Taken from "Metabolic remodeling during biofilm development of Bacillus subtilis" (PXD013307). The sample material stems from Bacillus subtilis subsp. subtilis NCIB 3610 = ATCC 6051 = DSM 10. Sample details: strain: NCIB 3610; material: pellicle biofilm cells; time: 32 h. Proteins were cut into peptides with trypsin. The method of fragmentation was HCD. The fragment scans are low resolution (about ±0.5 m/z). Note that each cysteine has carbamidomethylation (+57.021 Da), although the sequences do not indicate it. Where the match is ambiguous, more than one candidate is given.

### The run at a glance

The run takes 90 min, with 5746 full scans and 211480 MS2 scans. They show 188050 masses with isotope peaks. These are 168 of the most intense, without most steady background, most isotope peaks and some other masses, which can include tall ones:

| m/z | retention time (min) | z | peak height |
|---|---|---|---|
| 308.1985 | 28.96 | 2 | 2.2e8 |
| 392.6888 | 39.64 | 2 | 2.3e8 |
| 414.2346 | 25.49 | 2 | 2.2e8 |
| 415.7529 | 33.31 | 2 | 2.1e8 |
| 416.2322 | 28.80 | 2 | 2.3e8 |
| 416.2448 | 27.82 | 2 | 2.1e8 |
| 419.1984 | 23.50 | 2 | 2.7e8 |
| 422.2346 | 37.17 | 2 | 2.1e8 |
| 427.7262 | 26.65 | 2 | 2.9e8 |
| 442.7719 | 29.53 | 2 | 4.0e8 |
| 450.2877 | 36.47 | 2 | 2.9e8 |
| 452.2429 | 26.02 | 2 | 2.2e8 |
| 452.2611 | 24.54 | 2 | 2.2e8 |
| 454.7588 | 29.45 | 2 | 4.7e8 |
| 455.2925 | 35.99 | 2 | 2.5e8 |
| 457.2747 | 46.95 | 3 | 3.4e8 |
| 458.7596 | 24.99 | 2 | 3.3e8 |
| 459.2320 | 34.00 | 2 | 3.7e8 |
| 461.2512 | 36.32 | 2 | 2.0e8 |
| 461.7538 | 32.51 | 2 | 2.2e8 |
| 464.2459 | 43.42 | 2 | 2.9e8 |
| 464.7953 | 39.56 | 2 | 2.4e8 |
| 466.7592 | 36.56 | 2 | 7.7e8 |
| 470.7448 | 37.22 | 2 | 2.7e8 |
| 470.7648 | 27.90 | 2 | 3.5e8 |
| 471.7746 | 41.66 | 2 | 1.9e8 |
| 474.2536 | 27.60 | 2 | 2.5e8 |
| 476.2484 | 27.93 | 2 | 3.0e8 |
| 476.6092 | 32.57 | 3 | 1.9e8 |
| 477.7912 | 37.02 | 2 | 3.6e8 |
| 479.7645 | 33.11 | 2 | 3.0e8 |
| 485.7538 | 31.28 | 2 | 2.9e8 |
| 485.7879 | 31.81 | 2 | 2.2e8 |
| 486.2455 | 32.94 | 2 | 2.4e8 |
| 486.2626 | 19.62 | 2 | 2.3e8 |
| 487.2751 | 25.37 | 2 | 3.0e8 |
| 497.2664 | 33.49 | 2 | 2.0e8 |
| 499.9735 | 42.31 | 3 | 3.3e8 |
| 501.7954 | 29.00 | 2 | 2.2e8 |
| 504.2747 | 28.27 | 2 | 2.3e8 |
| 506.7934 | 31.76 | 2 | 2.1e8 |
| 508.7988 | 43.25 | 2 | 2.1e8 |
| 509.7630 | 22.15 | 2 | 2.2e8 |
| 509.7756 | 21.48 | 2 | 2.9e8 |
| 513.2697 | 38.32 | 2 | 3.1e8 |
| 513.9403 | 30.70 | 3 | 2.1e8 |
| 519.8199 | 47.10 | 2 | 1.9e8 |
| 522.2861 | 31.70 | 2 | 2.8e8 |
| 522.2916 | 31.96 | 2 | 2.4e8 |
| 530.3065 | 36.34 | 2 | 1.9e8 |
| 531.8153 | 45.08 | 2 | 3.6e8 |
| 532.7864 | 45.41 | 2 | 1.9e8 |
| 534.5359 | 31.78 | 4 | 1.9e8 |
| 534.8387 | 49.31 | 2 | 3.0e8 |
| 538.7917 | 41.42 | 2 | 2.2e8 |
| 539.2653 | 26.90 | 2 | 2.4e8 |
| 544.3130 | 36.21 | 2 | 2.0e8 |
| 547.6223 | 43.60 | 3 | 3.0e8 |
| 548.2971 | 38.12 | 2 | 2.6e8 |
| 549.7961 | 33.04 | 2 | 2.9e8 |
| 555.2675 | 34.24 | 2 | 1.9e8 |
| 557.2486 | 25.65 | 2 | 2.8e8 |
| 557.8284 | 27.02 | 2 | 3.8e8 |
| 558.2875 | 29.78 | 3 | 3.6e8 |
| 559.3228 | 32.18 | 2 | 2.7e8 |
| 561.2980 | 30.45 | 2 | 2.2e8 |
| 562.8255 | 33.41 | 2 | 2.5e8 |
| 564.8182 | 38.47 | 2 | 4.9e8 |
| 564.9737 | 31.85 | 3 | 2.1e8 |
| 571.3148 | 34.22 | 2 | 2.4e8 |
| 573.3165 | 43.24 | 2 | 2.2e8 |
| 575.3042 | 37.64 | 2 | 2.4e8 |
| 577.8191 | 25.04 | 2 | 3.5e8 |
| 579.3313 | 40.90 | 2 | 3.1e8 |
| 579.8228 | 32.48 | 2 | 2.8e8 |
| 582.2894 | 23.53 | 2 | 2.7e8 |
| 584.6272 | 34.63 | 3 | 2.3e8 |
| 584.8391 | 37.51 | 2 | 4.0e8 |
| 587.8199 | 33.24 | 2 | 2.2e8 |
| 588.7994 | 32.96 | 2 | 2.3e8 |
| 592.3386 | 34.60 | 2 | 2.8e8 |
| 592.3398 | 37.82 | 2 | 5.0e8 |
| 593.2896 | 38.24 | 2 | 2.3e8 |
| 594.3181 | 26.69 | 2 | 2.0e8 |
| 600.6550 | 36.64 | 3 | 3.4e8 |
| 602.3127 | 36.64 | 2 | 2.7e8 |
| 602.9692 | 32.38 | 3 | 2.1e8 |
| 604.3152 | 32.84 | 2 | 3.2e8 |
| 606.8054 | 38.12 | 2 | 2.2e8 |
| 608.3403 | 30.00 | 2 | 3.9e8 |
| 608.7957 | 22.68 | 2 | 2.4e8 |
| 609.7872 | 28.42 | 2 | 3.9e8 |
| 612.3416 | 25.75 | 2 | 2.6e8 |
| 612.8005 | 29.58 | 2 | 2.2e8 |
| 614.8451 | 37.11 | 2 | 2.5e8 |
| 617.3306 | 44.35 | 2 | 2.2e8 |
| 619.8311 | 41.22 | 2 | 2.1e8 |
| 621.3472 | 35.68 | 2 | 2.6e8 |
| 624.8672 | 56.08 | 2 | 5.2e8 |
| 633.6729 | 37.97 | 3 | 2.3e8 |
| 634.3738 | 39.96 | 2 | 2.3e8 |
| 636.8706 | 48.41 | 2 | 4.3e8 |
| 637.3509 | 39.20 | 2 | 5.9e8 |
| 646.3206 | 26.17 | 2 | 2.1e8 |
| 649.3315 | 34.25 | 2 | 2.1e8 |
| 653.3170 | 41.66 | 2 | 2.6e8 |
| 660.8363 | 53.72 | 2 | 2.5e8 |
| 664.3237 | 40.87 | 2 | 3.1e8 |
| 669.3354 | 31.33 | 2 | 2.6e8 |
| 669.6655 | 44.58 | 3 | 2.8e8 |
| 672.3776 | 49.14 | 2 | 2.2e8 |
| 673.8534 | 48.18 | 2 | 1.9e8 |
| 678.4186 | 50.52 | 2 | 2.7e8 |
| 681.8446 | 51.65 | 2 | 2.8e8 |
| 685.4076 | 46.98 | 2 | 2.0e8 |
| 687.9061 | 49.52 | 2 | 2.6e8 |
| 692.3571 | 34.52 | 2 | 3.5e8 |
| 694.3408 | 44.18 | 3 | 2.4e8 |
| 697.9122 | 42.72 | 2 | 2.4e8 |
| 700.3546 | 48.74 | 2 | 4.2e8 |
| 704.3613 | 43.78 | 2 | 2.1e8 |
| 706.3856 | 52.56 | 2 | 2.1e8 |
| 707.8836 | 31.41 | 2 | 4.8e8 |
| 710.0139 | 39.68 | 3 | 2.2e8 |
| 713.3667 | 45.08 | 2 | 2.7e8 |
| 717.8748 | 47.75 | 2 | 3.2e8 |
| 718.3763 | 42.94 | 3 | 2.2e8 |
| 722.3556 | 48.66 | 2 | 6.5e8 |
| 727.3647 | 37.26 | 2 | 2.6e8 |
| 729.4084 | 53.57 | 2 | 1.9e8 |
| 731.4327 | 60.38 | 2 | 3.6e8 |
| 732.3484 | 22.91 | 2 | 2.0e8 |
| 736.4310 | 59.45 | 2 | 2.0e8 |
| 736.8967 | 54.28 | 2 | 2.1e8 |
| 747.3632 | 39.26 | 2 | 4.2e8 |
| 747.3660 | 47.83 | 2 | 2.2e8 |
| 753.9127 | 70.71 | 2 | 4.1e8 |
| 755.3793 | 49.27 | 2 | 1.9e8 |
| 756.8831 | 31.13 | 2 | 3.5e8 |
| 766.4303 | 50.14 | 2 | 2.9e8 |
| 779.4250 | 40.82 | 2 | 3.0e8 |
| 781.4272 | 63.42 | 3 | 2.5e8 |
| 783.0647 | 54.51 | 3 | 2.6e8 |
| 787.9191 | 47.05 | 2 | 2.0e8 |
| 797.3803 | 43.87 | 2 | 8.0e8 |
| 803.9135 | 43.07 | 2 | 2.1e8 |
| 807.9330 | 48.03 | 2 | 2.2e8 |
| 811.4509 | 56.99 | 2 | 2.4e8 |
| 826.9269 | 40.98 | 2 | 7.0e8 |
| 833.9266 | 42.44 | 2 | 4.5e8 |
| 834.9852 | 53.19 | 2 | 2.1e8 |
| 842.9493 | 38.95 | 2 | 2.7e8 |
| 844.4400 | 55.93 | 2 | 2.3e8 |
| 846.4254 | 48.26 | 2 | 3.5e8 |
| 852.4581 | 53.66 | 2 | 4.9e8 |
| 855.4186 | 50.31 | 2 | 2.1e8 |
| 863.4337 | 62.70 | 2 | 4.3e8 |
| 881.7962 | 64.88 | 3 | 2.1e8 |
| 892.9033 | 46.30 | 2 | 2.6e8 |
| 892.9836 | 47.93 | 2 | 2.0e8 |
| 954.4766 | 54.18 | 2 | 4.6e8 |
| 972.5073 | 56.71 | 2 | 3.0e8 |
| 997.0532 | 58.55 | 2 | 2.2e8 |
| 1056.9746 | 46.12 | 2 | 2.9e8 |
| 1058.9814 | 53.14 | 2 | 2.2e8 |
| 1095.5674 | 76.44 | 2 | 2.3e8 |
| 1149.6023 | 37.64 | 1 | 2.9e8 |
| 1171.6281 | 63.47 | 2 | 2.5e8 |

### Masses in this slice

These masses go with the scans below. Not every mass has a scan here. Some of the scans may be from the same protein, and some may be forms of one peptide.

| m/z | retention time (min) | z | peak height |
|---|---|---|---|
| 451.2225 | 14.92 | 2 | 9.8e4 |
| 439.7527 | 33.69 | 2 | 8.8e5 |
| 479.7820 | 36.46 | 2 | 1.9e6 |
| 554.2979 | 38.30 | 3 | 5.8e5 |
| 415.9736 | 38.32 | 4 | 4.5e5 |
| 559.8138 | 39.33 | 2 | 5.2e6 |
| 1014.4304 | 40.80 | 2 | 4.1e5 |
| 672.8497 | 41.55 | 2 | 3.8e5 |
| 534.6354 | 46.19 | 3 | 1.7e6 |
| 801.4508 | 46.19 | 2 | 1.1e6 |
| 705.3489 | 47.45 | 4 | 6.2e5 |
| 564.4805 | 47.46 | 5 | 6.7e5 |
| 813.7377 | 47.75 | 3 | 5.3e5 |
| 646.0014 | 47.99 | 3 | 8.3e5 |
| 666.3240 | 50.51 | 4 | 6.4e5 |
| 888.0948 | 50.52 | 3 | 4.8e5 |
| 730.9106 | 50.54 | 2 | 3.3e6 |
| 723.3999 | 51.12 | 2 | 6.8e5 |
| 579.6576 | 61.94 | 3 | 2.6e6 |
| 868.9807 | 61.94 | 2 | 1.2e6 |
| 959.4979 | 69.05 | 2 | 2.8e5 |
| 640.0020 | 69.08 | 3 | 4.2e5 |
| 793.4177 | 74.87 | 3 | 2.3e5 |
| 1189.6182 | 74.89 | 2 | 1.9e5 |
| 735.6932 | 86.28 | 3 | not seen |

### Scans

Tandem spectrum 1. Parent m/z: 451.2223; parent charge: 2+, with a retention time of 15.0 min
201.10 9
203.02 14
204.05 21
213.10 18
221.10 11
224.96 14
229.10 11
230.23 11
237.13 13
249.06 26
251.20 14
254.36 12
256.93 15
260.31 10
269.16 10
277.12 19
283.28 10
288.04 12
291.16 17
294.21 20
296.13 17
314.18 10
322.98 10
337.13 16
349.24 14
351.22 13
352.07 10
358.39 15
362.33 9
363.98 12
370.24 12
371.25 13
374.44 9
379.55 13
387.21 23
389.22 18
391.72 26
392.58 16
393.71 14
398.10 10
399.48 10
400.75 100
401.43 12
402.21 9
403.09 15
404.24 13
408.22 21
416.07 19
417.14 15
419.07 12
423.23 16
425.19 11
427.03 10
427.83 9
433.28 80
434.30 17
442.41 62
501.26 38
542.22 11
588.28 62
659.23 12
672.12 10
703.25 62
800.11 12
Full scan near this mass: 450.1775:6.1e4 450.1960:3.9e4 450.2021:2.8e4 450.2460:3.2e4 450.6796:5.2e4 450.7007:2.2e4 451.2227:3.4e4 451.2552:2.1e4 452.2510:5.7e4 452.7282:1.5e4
Peaks accounted for:
- y(4), 501.26
- y(5), 588.28
- y(6), 703.25
- y(7)++, 400.75
- b(3), 314.18
- b(3)-H2O, 296.13
- p-H2O++, 442.41
Proposed peptide: TPDSPTQR (75%)
From: DNA ligase (ligA, O31498), if the peptide is right

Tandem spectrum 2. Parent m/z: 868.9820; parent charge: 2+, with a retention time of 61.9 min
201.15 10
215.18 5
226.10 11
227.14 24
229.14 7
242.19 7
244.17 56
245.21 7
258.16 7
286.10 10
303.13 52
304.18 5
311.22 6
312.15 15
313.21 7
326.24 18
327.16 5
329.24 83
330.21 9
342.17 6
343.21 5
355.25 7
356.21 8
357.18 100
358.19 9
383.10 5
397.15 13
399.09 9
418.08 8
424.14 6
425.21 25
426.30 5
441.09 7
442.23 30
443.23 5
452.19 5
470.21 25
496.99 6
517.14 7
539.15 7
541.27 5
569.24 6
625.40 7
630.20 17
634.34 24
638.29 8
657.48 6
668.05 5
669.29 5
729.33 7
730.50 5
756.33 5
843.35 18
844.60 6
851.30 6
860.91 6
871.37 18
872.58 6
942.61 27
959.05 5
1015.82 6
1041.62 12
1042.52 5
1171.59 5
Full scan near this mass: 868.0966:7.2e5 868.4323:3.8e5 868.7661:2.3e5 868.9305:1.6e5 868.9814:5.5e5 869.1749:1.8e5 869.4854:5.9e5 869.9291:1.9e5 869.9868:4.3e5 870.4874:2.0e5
Peaks accounted for:
- y(2), 303.13
- y(3), 418.08
- y(4), 517.14
- y(5), 630.20
- y(6), 729.33
- y(7), 843.35
- y(8), 942.61
- y(9), 1041.62
- y(11)++, 634.34
- b(3), 244.17
- b(4), 357.18
- b(5), 470.21
- y(2)-NH3, 286.10
- b(3)-H2O, 226.10
- b(5)-H2O, 452.19
- a(4), 329.24
- a(5), 442.23
- a(6), 539.15
- b(4) isotope, 358.19
- y(9) isotope, 1042.52
Proposed peptide: AGDIIPEVVNVLVDQR (99%)
From: DNA ligase (ligA, O31498)

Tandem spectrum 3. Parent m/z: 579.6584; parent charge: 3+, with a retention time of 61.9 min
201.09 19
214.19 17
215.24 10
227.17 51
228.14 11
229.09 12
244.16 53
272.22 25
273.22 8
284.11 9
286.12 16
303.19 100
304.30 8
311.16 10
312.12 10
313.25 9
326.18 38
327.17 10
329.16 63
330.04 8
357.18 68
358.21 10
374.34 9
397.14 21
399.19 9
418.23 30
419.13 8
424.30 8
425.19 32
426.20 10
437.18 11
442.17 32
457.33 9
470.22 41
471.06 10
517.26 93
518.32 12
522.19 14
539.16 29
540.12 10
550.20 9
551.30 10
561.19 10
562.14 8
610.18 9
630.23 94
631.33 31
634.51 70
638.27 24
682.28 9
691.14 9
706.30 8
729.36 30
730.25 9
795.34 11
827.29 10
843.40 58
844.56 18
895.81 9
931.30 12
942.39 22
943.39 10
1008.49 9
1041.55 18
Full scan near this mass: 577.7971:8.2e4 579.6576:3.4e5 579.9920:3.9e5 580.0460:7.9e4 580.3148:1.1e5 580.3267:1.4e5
Same neutral mass as scan 2, in a different charge state and at about the same time. Shared peaks include scan 2's y(3), y(4), y(5), y(6), y(7), y(8), y(9) and y(11)++.
Peaks accounted for:
- y(2), 303.19
- y(3), 418.23
- y(4), 517.26
- y(5), 630.23
- y(6), 729.36
- y(7), 843.40
- y(8), 942.39
- y(9), 1041.55
- y(11)++, 634.51
- y(12)++, 691.14
- b(3), 244.16
- b(4), 357.18
- b(5), 470.22
- b(8), 795.34
- b(10), 1008.49
- y(2)-NH3, 286.12
- a(4), 329.16
- b(4) isotope, 358.21
- y(3) isotope, 419.13
- b(5) isotope, 471.06
- y(4) isotope, 518.32
- y(5) isotope, 631.33
- y(6) isotope, 730.25
- y(7) isotope, 844.56
- y(8) isotope, 943.39
Proposed peptide: AGDIIPEVVNVLVDQR (99%)
From: DNA ligase (ligA, O31498)

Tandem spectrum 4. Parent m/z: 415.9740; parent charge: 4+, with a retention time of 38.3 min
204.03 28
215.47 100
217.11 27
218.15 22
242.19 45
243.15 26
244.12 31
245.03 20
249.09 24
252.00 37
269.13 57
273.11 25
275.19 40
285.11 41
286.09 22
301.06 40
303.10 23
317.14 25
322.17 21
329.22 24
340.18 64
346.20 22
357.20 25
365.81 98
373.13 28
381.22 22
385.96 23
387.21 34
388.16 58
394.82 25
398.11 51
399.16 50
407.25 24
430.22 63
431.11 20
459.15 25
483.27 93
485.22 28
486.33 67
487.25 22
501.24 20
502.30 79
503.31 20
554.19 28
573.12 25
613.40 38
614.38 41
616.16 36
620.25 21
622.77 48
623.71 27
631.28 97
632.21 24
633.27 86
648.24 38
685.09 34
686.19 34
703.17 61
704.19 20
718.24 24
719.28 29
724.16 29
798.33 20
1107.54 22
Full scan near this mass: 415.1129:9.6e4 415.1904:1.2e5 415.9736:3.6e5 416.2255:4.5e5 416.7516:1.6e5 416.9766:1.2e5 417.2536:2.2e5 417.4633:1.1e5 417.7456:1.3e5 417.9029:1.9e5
Peaks accounted for:
- y(2), 275.19
- y(3), 388.16
- y(4), 502.30
- y(5), 631.28
- y(9), 1107.54
- y(10)++, 622.77
- y(12)++, 724.16
- y(12)+++, 483.27
- b(8)++, 459.15
- y(4)-NH3, 485.22
- b(5) or y(9)++, 554.19
- y(4) isotope, 503.31
- y(5) isotope, 632.21
Proposed peptide: TLAMHFESLENLKK (99%)
From: DNA ligase (ligA, O31498)

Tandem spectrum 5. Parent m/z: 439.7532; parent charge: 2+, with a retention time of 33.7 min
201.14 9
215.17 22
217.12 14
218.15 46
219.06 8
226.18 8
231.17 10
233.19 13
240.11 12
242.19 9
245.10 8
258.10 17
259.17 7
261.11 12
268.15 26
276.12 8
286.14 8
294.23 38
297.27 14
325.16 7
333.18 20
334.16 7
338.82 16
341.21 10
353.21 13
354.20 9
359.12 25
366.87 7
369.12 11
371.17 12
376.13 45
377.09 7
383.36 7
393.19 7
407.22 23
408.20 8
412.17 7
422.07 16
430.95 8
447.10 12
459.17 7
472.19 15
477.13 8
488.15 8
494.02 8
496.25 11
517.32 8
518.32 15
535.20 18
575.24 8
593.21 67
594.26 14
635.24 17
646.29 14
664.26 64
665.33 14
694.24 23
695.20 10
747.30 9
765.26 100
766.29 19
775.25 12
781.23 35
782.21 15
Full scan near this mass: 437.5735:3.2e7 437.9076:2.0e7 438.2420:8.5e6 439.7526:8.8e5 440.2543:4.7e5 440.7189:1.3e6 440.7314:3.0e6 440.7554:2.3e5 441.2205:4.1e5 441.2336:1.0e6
Peaks accounted for:
- y(2), 294.23
- y(3), 407.22
- y(4), 535.20
- y(4)++, 268.15
- y(5), 664.26
- y(6), 765.26
- y(6)++, 383.36
- b(2), 215.17
- b(4), 472.19
- y(2)-H2O, 276.12
- y(4)-H2O, 517.32
- p-H2O++, 430.95
- y(3) isotope, 408.20
- y(5) isotope, 665.33
- y(6) isotope, 766.29
Proposed peptide: LTEQLFK (85%)
From: Uncharacterized protein YaaL (yaaL, P37533)

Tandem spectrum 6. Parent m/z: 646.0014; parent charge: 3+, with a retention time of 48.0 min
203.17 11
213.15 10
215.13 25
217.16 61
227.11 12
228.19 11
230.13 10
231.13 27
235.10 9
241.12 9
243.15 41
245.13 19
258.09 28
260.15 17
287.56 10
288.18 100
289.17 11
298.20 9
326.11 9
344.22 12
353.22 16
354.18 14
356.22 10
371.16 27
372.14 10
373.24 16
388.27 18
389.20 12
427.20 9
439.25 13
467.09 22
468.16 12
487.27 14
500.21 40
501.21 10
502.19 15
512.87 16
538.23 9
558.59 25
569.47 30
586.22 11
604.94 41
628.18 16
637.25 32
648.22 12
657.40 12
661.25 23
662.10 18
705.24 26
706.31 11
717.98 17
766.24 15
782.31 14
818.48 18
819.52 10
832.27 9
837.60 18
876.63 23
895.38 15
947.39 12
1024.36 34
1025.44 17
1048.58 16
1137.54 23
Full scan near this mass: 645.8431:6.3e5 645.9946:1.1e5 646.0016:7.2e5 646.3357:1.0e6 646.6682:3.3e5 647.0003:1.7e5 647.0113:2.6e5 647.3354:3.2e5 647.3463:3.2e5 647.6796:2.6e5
Peaks accounted for:
- y(2), 288.18
- y(4), 500.21
- y(5), 637.25
- y(6), 766.24
- y(7), 895.38
- y(8), 1024.36
- y(8)++, 512.87
- y(9), 1137.54
- y(9)++, 569.47
- y(10)++, 604.94
- y(11)++, 661.25
- y(12)++, 717.98
- b(2), 245.13
- b(3), 373.24
- b(4), 502.19
- b(10)++, 586.22
- b(2)-H2O, 227.11
- a(2), 217.16
- y(13)++ or b(7)-NH3, 782.31
- y(4) isotope, 501.21
- y(8) isotope, 1025.44
Proposed peptide: LMQELIAIEEEHPDLR (99%)
From: DNA ligase (ligA, O31498)

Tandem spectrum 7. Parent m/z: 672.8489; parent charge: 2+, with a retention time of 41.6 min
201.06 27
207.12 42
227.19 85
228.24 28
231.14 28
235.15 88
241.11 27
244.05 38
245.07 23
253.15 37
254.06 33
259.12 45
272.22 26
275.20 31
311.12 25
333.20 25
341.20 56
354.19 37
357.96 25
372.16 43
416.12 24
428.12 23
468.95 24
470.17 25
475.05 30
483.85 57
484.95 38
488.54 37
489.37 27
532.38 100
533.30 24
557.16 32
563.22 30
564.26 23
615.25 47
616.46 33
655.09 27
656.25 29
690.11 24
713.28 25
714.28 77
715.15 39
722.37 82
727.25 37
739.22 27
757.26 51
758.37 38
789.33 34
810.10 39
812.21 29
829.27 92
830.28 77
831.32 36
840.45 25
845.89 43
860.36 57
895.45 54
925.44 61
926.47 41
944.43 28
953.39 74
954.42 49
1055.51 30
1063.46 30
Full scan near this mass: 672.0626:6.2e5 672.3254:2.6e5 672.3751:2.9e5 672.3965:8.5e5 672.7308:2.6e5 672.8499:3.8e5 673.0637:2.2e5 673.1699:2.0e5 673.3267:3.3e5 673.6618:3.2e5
Peaks accounted for:
- y(3), 333.20
- y(6), 690.11
- y(7), 789.33
- y(8), 860.36
- b(2), 259.12
- b(3), 372.16
- b(6), 655.09
- y(4)-H2O, 428.12
- b(2)-H2O, 241.11
- b(3)-H2O, 354.19
- a(2), 231.14
Proposed peptide: EELLAVDEIGEK (90%)
From: DNA ligase (ligA, O31498)

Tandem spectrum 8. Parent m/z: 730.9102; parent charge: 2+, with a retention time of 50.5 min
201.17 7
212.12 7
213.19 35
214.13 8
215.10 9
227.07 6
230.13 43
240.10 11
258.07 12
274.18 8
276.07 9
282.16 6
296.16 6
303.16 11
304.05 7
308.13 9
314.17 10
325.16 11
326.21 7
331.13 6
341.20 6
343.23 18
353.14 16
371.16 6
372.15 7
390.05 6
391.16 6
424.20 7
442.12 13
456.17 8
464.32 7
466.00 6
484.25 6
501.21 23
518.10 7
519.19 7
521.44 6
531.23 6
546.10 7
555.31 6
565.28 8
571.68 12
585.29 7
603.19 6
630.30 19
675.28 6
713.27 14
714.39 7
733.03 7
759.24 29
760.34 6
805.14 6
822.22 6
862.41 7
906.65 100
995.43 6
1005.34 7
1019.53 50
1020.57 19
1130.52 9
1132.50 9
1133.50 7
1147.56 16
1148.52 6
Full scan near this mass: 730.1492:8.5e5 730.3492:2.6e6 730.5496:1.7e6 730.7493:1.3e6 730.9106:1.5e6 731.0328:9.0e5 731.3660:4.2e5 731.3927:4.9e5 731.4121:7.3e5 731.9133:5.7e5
Peaks accounted for:
- y(2), 274.18
- y(4), 501.21
- y(5), 630.30
- y(6), 759.24
- y(7), 906.65
- y(8), 1019.53
- y(9), 1147.56
- b(2), 213.19
- b(3), 314.17
- b(4), 442.12
- b(5), 555.31
- y(4)-NH3, 484.25
- y(9)-NH3, 1130.52
- b(3)-H2O, 296.16
- b(4)-H2O, 424.20
- y(6) isotope, 760.34
- y(8) isotope, 1020.57
- y(9) isotope, 1148.52
Proposed peptide: VITQLFEENLVR (99%)
From: DNA ligase (ligA, O31498)

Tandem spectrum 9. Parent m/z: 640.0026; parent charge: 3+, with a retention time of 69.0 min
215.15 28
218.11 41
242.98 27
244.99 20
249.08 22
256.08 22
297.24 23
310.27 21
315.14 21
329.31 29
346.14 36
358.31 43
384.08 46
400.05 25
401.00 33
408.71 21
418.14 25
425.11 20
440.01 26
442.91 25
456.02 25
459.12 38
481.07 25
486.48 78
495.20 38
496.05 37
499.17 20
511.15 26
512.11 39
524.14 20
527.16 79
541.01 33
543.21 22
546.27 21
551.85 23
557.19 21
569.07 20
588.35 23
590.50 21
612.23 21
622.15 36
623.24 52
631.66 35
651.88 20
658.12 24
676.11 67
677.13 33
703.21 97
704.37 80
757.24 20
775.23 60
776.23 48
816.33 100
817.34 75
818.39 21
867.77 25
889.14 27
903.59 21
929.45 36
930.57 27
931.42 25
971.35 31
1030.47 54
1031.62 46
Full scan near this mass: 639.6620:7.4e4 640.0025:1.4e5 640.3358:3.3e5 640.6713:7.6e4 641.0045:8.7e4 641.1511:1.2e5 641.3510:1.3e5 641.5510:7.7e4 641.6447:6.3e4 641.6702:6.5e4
Peaks accounted for:
- y(2), 218.11
- y(3), 346.14
- y(4), 459.12
- y(5), 588.35
- y(6), 703.21
- y(7), 816.33
- y(7)++, 408.71
- y(8), 929.45
- y(9), 1030.47
- y(11)++, 622.15
- b(4), 418.14
- b(6), 676.11
- b(7), 775.23
- b(9)++, 495.20
- b(10)++, 551.85
- b(4)-H2O, 400.05
- b(6)-H2O, 658.12
- b(7)-H2O, 757.24
- b(6) isotope, 677.13
- y(8) isotope, 930.57
Proposed peptide: CGSIEEVITLIDELQAK (99%)
From: DNA ligase (ligA, O31498)

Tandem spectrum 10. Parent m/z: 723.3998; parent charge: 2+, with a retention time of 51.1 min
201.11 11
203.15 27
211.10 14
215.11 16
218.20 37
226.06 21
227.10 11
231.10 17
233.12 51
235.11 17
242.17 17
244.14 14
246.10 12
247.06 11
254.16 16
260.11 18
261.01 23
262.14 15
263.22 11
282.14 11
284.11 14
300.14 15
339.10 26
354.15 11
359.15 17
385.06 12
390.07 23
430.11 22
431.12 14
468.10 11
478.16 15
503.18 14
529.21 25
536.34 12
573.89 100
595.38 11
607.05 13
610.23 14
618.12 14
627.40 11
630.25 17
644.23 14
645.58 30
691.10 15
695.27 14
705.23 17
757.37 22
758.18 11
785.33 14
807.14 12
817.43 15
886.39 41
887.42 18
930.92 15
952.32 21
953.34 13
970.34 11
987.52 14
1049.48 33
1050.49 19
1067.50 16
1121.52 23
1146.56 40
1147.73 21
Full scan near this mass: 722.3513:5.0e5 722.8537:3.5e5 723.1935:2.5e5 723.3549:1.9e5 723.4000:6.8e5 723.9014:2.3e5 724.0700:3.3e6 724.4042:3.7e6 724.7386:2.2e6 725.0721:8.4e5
Peaks accounted for:
- y(2), 260.11
- y(3), 359.15
- y(5), 529.21
- y(6), 644.23
- y(7), 757.37
- y(8), 886.39
- y(9), 1049.48
- y(10), 1146.56
- y(10)++, 573.89
- y(11)++, 630.25
- b(3), 300.14
- y(2)-H2O, 242.17
- b(3)-H2O, 282.14
- y(7) isotope, 758.18
- y(8) isotope, 887.42
- y(9) isotope, 1050.49
- y(10) isotope, 1147.73
Proposed peptide: ADLPYEIDGIVIK (99%)
From: DNA ligase (ligA, O31498)

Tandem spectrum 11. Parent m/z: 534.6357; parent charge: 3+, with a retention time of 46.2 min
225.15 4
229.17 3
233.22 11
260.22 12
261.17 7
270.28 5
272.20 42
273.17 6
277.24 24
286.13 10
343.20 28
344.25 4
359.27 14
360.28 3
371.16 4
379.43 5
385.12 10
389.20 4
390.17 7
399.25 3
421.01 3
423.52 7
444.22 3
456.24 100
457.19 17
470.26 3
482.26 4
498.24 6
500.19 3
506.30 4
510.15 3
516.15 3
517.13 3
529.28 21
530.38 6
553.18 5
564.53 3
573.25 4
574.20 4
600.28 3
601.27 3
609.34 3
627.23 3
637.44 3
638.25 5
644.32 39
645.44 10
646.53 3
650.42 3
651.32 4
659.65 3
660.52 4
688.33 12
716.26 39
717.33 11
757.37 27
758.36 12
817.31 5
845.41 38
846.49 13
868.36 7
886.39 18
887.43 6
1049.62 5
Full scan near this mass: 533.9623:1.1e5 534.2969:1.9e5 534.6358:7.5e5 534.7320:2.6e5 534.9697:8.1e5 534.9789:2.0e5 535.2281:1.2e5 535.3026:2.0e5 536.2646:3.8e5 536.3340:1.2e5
Compared with scan 10, the neutral mass is about 156.10 Da heavier. Shared peaks include that scan's y(2), y(3), y(5), y(6), y(7), y(8) and y(9). Shifted by that mass: that scan's b(3) to 456.24 (b(4) here).
Peaks accounted for:
- y(2), 260.22
- y(3), 359.27
- y(5), 529.28
- y(6), 644.32
- y(7), 757.37
- y(7)++, 379.43
- y(8), 886.39
- y(9), 1049.62
- b(3), 343.20
- b(4), 456.24
- b(5), 553.18
- b(5)++, 277.24
- b(6), 716.26
- b(7), 845.41
- y(12)++ or a(6), 688.33
- y(3) isotope, 360.28
- b(4) isotope, 457.19
- y(5) isotope, 530.38
- y(6) isotope, 645.44
- b(6) isotope, 717.33
- y(7) isotope, 758.36
- b(7) isotope, 846.49
- y(8) isotope, 887.43
Proposed peptide: RADLPYEIDGIVIK (99%)
From: DNA ligase (ligA, O31498)

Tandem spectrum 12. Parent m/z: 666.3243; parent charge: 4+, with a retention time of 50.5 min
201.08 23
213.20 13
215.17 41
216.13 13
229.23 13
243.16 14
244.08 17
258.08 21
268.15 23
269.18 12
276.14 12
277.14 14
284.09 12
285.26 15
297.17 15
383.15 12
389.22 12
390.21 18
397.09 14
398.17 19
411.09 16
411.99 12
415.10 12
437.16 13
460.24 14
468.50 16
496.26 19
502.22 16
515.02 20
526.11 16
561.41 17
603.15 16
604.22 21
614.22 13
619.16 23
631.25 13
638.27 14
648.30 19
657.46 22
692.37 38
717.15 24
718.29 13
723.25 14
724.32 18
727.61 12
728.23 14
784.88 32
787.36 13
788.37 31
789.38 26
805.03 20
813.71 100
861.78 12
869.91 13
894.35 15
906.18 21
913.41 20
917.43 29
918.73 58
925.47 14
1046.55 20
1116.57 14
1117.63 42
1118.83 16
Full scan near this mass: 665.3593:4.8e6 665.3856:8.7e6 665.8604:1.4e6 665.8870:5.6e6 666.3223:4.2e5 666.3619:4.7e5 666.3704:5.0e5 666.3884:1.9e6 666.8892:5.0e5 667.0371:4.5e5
Peaks accounted for:
- y(3), 437.16
- y(11)++, 692.37
- y(13)++, 784.88
- y(14)++, 813.71
- y(15)++, 869.91
- y(16)++, 913.41
- y(19)+++, 723.25
- b(2), 201.08
- b(5), 496.26
- b(6)++, 297.17
- b(7), 724.32
Proposed peptide: VTHGTPMLSLGNAFNADDLRDFDR (99%)
From: DNA ligase (ligA, O31498)

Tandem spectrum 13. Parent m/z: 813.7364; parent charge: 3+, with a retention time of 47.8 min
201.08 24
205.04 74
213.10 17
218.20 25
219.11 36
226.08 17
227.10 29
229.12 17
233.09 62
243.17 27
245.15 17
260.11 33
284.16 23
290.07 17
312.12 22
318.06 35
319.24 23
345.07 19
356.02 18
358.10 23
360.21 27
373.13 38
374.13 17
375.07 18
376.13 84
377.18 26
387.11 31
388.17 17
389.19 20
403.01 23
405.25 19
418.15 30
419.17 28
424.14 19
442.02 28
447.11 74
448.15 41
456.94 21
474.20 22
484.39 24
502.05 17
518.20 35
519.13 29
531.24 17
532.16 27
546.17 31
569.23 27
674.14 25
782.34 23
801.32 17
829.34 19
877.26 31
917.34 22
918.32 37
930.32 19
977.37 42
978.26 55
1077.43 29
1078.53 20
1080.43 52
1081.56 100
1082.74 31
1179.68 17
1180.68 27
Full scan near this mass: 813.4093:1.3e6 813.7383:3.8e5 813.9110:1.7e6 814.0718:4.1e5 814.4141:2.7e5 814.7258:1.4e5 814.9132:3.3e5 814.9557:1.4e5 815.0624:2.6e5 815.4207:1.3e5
Peaks accounted for: no ion series assigned
Proposed peptide: no peptide assigned

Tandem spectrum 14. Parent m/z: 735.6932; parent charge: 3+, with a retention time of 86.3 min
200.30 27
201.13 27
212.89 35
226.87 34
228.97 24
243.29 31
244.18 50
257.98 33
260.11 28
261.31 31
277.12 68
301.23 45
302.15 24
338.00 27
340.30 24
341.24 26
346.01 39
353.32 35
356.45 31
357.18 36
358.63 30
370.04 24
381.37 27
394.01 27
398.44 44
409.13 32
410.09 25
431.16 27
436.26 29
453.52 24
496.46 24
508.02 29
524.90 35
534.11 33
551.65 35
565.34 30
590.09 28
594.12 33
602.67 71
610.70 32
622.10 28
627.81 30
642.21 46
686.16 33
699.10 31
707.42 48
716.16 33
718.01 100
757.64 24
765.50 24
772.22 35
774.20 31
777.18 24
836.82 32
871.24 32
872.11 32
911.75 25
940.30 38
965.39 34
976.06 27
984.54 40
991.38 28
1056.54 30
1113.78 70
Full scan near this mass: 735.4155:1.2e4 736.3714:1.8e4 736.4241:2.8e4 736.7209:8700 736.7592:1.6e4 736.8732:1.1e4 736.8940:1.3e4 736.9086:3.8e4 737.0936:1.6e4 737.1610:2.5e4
Peaks accounted for: no ion series assigned
Proposed peptide: no reliable match

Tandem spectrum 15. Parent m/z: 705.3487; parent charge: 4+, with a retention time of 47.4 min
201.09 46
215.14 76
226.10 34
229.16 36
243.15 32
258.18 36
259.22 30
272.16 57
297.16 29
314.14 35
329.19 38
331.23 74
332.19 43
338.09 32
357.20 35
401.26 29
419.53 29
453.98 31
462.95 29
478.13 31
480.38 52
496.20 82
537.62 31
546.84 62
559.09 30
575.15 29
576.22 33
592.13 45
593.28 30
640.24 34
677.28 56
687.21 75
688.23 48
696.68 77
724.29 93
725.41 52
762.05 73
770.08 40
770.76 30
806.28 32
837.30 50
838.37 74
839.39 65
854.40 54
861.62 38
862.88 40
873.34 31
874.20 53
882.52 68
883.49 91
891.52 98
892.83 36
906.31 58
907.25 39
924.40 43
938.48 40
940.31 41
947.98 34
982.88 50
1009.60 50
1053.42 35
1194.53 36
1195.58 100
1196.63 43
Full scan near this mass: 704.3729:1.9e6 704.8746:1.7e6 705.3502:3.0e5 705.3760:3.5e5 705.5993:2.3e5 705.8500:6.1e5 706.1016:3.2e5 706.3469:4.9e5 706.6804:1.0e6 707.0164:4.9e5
Relative to scan 12, the neutral mass is about 156.10 Da heavier. The peaks in common include that scan's b(2), b(5) and b(7). Moved by the same mass, divided by the ion's charge: that scan's y(13)++ to 862.88 (y(14)++ here), y(14)++ to 891.52 (y(15)++ here), y(15)++ to 947.98 (y(16)++ here).
Peaks accounted for:
- y(2), 331.23
- y(14)++, 862.88
- y(15)++, 891.52
- y(16)++, 947.98
- b(2), 201.09
- b(3), 338.09
- b(5), 496.20
- b(7), 724.29
- b(8), 837.30
- b(8)++, 419.53
- b(9), 924.40
- b(9)++, 462.95
- b(13)++, 640.24
- b(6)++ or y(4)++, 297.16
- b(6)-H2O or y(4)-H2O, 575.15
- b(15)++ or y(12)++, 770.76
- b(16)++ or y(13)++, 806.28
- b(7) isotope, 725.41
Proposed peptide: VTHGTPMLSLGNAFNADDLRDFDRR (99%)
From: DNA ligase (ligA, O31498)

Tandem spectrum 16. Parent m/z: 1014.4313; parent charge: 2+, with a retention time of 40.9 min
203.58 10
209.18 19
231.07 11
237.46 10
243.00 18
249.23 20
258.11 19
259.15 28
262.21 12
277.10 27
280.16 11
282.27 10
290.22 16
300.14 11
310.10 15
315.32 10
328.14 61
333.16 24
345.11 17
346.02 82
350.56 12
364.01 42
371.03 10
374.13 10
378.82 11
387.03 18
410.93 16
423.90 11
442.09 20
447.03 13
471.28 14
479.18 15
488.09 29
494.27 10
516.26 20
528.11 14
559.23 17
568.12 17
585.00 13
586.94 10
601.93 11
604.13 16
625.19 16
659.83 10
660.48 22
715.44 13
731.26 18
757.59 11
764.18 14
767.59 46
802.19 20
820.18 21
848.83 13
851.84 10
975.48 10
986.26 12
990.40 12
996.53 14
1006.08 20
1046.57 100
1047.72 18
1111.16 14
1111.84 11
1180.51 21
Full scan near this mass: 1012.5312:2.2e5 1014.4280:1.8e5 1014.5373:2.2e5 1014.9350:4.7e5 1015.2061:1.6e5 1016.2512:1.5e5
Peaks accounted for:
- y(3), 387.03
- y(4), 516.26
- y(6), 660.48
- y(7), 820.18
- y(9), 1046.57
- y(13)++, 767.59
- b(2), 277.10
- b(3), 364.01
- b(2)-H2O, 259.15
- b(3)-H2O, 346.02
- y(9) isotope, 1047.72
Proposed peptide: EFSMPTECPECGSELVR (99%)
From: DNA ligase (ligA, O31498)

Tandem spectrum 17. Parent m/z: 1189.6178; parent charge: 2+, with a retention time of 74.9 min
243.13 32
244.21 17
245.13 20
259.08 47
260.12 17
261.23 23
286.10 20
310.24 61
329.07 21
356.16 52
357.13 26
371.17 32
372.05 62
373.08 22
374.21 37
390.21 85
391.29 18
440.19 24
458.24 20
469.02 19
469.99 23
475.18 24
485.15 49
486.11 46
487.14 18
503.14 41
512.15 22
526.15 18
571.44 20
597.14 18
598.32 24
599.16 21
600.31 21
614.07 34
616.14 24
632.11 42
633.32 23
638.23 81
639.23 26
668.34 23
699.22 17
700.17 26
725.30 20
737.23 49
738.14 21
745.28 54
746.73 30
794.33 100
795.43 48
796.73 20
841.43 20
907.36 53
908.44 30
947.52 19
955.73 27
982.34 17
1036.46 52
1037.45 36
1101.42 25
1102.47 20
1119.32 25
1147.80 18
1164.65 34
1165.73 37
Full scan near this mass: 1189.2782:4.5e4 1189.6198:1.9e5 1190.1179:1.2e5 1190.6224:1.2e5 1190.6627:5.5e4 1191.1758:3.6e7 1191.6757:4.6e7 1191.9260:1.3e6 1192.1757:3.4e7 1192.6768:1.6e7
Peaks accounted for:
- y(2), 310.24
- y(5), 638.23
- y(6), 737.23
- y(7), 794.33
- y(8), 907.36
- y(9), 1036.46
- y(10), 1164.65
- b(2), 259.08
- b(3), 390.21
- b(4), 503.14
- b(5), 632.11
- b(6), 745.28
- b(9), 1101.42
- b(3)-H2O, 372.05
- b(4)-H2O, 485.15
- b(5)-H2O, 614.07
- a(4), 475.18
- b(3)-H2O isotope, 373.08
- b(3) isotope, 391.29
- y(5) isotope, 639.23
- y(6) isotope, 738.14
- y(7) isotope, 795.43
- y(8) isotope, 908.44
- y(9) isotope, 1037.45
- b(9) isotope, 1102.47
Proposed peptide: EEMLELLNELQELGVNTLYK (99%)
From: DNA ligase (ligA, O31498)

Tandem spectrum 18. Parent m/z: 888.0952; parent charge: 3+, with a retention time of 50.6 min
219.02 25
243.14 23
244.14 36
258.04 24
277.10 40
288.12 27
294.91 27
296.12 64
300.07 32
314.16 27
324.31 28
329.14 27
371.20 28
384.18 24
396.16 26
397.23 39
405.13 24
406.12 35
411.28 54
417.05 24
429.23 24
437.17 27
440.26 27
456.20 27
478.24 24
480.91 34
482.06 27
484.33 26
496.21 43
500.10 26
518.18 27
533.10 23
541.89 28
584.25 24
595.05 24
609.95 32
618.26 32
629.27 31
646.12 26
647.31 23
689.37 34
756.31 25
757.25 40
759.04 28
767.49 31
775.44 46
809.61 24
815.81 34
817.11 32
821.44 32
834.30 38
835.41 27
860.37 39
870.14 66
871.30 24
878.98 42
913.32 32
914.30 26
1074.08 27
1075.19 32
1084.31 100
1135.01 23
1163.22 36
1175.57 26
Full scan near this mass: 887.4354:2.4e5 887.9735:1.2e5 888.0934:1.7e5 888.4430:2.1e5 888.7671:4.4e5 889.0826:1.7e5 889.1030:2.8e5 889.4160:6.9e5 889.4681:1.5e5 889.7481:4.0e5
The same neutral mass as scan 12, in a different charge state and at about the same time. Recurring here: that scan's b(5), y(3), y(15)++ and y(16)++.
Peaks accounted for:
- y(3), 437.17
- y(6), 821.44
- y(6)++, 411.28
- y(15)++, 870.14
- y(16)++, 913.32
- y(19)++, 1084.31
- y(20)++, 1135.01
- y(21)++, 1163.22
- b(5), 496.21
- b(5)-H2O, 478.24
Proposed peptide: VTHGTPMLSLGNAFNADDLRDFDR (90%)
From: DNA ligase (ligA, O31498)

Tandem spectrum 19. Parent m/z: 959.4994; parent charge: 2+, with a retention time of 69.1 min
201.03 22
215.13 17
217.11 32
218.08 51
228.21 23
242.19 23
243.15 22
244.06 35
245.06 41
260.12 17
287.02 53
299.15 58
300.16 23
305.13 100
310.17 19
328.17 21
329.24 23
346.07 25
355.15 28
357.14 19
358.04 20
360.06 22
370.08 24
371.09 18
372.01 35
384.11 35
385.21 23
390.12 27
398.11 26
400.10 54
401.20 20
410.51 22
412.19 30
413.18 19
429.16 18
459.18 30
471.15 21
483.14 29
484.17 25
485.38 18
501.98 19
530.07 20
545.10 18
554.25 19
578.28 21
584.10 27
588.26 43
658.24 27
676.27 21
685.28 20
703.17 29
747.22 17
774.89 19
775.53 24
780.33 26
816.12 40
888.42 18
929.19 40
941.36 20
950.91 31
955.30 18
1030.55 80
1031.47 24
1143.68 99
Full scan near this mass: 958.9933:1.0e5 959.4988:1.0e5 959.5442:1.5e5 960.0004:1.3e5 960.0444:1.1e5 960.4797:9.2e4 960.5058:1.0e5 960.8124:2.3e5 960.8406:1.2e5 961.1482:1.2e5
The same neutral mass as scan 9, at another charge and at about the same time. The peaks in common include scan 9's b(6), y(3), y(4), y(5), y(6), y(7), y(8) and y(9).
Peaks accounted for:
- y(3), 346.07
- y(4), 459.18
- y(5), 588.26
- y(6), 703.17
- y(7), 816.12
- y(8), 929.19
- y(9), 1030.55
- y(10), 1143.68
- b(3), 305.13
- b(6), 676.27
- b(8), 888.42
- y(3)-H2O, 328.17
- y(6)-H2O, 685.28
- b(3)-H2O, 287.02
- b(4)-H2O, 400.10
- b(6)-H2O, 658.24
- a(4), 390.12
- a(7), 747.22
- y(2) or b(2), 218.08
- b(4)-H2O isotope, 401.20
- y(9) isotope, 1031.47
Proposed peptide: CGSIEEVITLIDELQAK (99%)
From: DNA ligase (ligA, O31498)

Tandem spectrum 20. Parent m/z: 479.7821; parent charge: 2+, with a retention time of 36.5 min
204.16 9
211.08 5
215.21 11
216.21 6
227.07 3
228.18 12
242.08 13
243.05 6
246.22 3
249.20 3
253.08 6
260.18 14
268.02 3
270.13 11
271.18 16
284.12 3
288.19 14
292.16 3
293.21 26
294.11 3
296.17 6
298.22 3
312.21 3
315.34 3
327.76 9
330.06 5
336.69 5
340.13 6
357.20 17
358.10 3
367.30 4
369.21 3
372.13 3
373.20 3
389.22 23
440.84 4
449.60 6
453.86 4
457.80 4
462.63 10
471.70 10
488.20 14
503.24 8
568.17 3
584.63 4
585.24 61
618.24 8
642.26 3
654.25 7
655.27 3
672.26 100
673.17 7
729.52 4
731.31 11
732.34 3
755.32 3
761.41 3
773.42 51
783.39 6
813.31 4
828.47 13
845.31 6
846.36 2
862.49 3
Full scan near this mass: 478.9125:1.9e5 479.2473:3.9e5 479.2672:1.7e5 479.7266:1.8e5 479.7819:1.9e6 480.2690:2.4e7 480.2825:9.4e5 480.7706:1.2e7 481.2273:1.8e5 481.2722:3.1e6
Peaks accounted for: no ion series assigned
Proposed peptide: no reliable match

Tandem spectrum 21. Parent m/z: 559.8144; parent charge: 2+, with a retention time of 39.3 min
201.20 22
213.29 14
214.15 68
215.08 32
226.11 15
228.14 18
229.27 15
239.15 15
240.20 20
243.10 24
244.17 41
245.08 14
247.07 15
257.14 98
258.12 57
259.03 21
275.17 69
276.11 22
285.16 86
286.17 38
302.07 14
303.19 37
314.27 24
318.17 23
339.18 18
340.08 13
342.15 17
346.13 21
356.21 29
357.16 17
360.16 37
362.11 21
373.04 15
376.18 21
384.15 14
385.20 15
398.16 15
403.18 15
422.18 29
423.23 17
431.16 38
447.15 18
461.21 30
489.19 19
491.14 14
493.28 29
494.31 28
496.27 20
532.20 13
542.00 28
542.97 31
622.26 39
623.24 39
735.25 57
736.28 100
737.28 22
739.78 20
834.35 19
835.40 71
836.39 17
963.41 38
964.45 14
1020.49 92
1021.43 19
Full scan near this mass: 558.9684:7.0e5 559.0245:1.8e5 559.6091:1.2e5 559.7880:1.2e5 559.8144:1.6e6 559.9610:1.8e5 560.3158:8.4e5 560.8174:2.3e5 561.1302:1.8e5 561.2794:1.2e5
Peaks accounted for:
- y(2), 275.17
- y(3), 422.18
- y(4), 493.28
- y(5), 622.26
- y(6), 735.25
- y(7), 834.35
- b(3), 214.15
- b(4), 285.16
- b(5), 384.15
- a(5), 356.21
- y(2)-H2O or a(4), 257.14
Proposed peptide: VGGAVLEAFQK (99%)
From: DNA ligase (ligA, O31498)

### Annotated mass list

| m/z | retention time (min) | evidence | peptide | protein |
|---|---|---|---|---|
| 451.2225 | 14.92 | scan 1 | TPDSPTQR (uncertain) | ligA, if the peptide is right |
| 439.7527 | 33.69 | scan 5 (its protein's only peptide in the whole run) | LTEQLFK | yaaL (rests on one peptide) |
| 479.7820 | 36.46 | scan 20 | unknown | - |
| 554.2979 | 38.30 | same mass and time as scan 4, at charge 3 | TLAMHFESLENLKK | ligA |
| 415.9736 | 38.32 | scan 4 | TLAMHFESLENLKK | ligA |
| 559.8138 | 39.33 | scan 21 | VGGAVLEAFQK | ligA |
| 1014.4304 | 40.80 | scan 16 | EFSMPTECPECGSELVR | ligA |
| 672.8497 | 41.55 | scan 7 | EELLAVDEIGEK | ligA |
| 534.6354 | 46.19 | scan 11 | RADLPYEIDGIVIK | ligA |
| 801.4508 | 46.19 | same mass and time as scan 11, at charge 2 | RADLPYEIDGIVIK | ligA |
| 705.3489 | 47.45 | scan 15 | VTHGTPMLSLGNAFNADDLRDFDRR | ligA |
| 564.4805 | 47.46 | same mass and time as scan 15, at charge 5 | VTHGTPMLSLGNAFNADDLRDFDRR | ligA |
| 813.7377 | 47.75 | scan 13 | unknown | - |
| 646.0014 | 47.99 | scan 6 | LMQELIAIEEEHPDLR | ligA |
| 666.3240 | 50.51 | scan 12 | VTHGTPMLSLGNAFNADDLRDFDR | ligA |
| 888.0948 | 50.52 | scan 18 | VTHGTPMLSLGNAFNADDLRDFDR | ligA |
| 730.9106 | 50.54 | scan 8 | VITQLFEENLVR | ligA |
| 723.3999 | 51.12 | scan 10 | ADLPYEIDGIVIK | ligA |
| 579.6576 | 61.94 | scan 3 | AGDIIPEVVNVLVDQR | ligA |
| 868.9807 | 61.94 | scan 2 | AGDIIPEVVNVLVDQR | ligA |
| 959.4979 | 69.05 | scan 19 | CGSIEEVITLIDELQAK | ligA |
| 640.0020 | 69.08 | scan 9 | CGSIEEVITLIDELQAK | ligA |
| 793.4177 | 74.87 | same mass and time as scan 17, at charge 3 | EEMLELLNELQELGVNTLYK | ligA |
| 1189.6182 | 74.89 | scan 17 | EEMLELLNELQELGVNTLYK | ligA |
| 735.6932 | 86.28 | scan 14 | unknown | - |

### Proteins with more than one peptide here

- Scans 2, 3, 4, 6, 7, 8, 9, 10, 11, 12, 15, 16, 17, 18, 19 and 21: 13 peptides of DNA ligase (ligA, O31498). These scans cover residues 40-55, 64-99, 256-286, 376-391, 397-413, 453-464, 522-535, 539-550 and 562-581 of its 668 residues. Scan 1 may belong here too.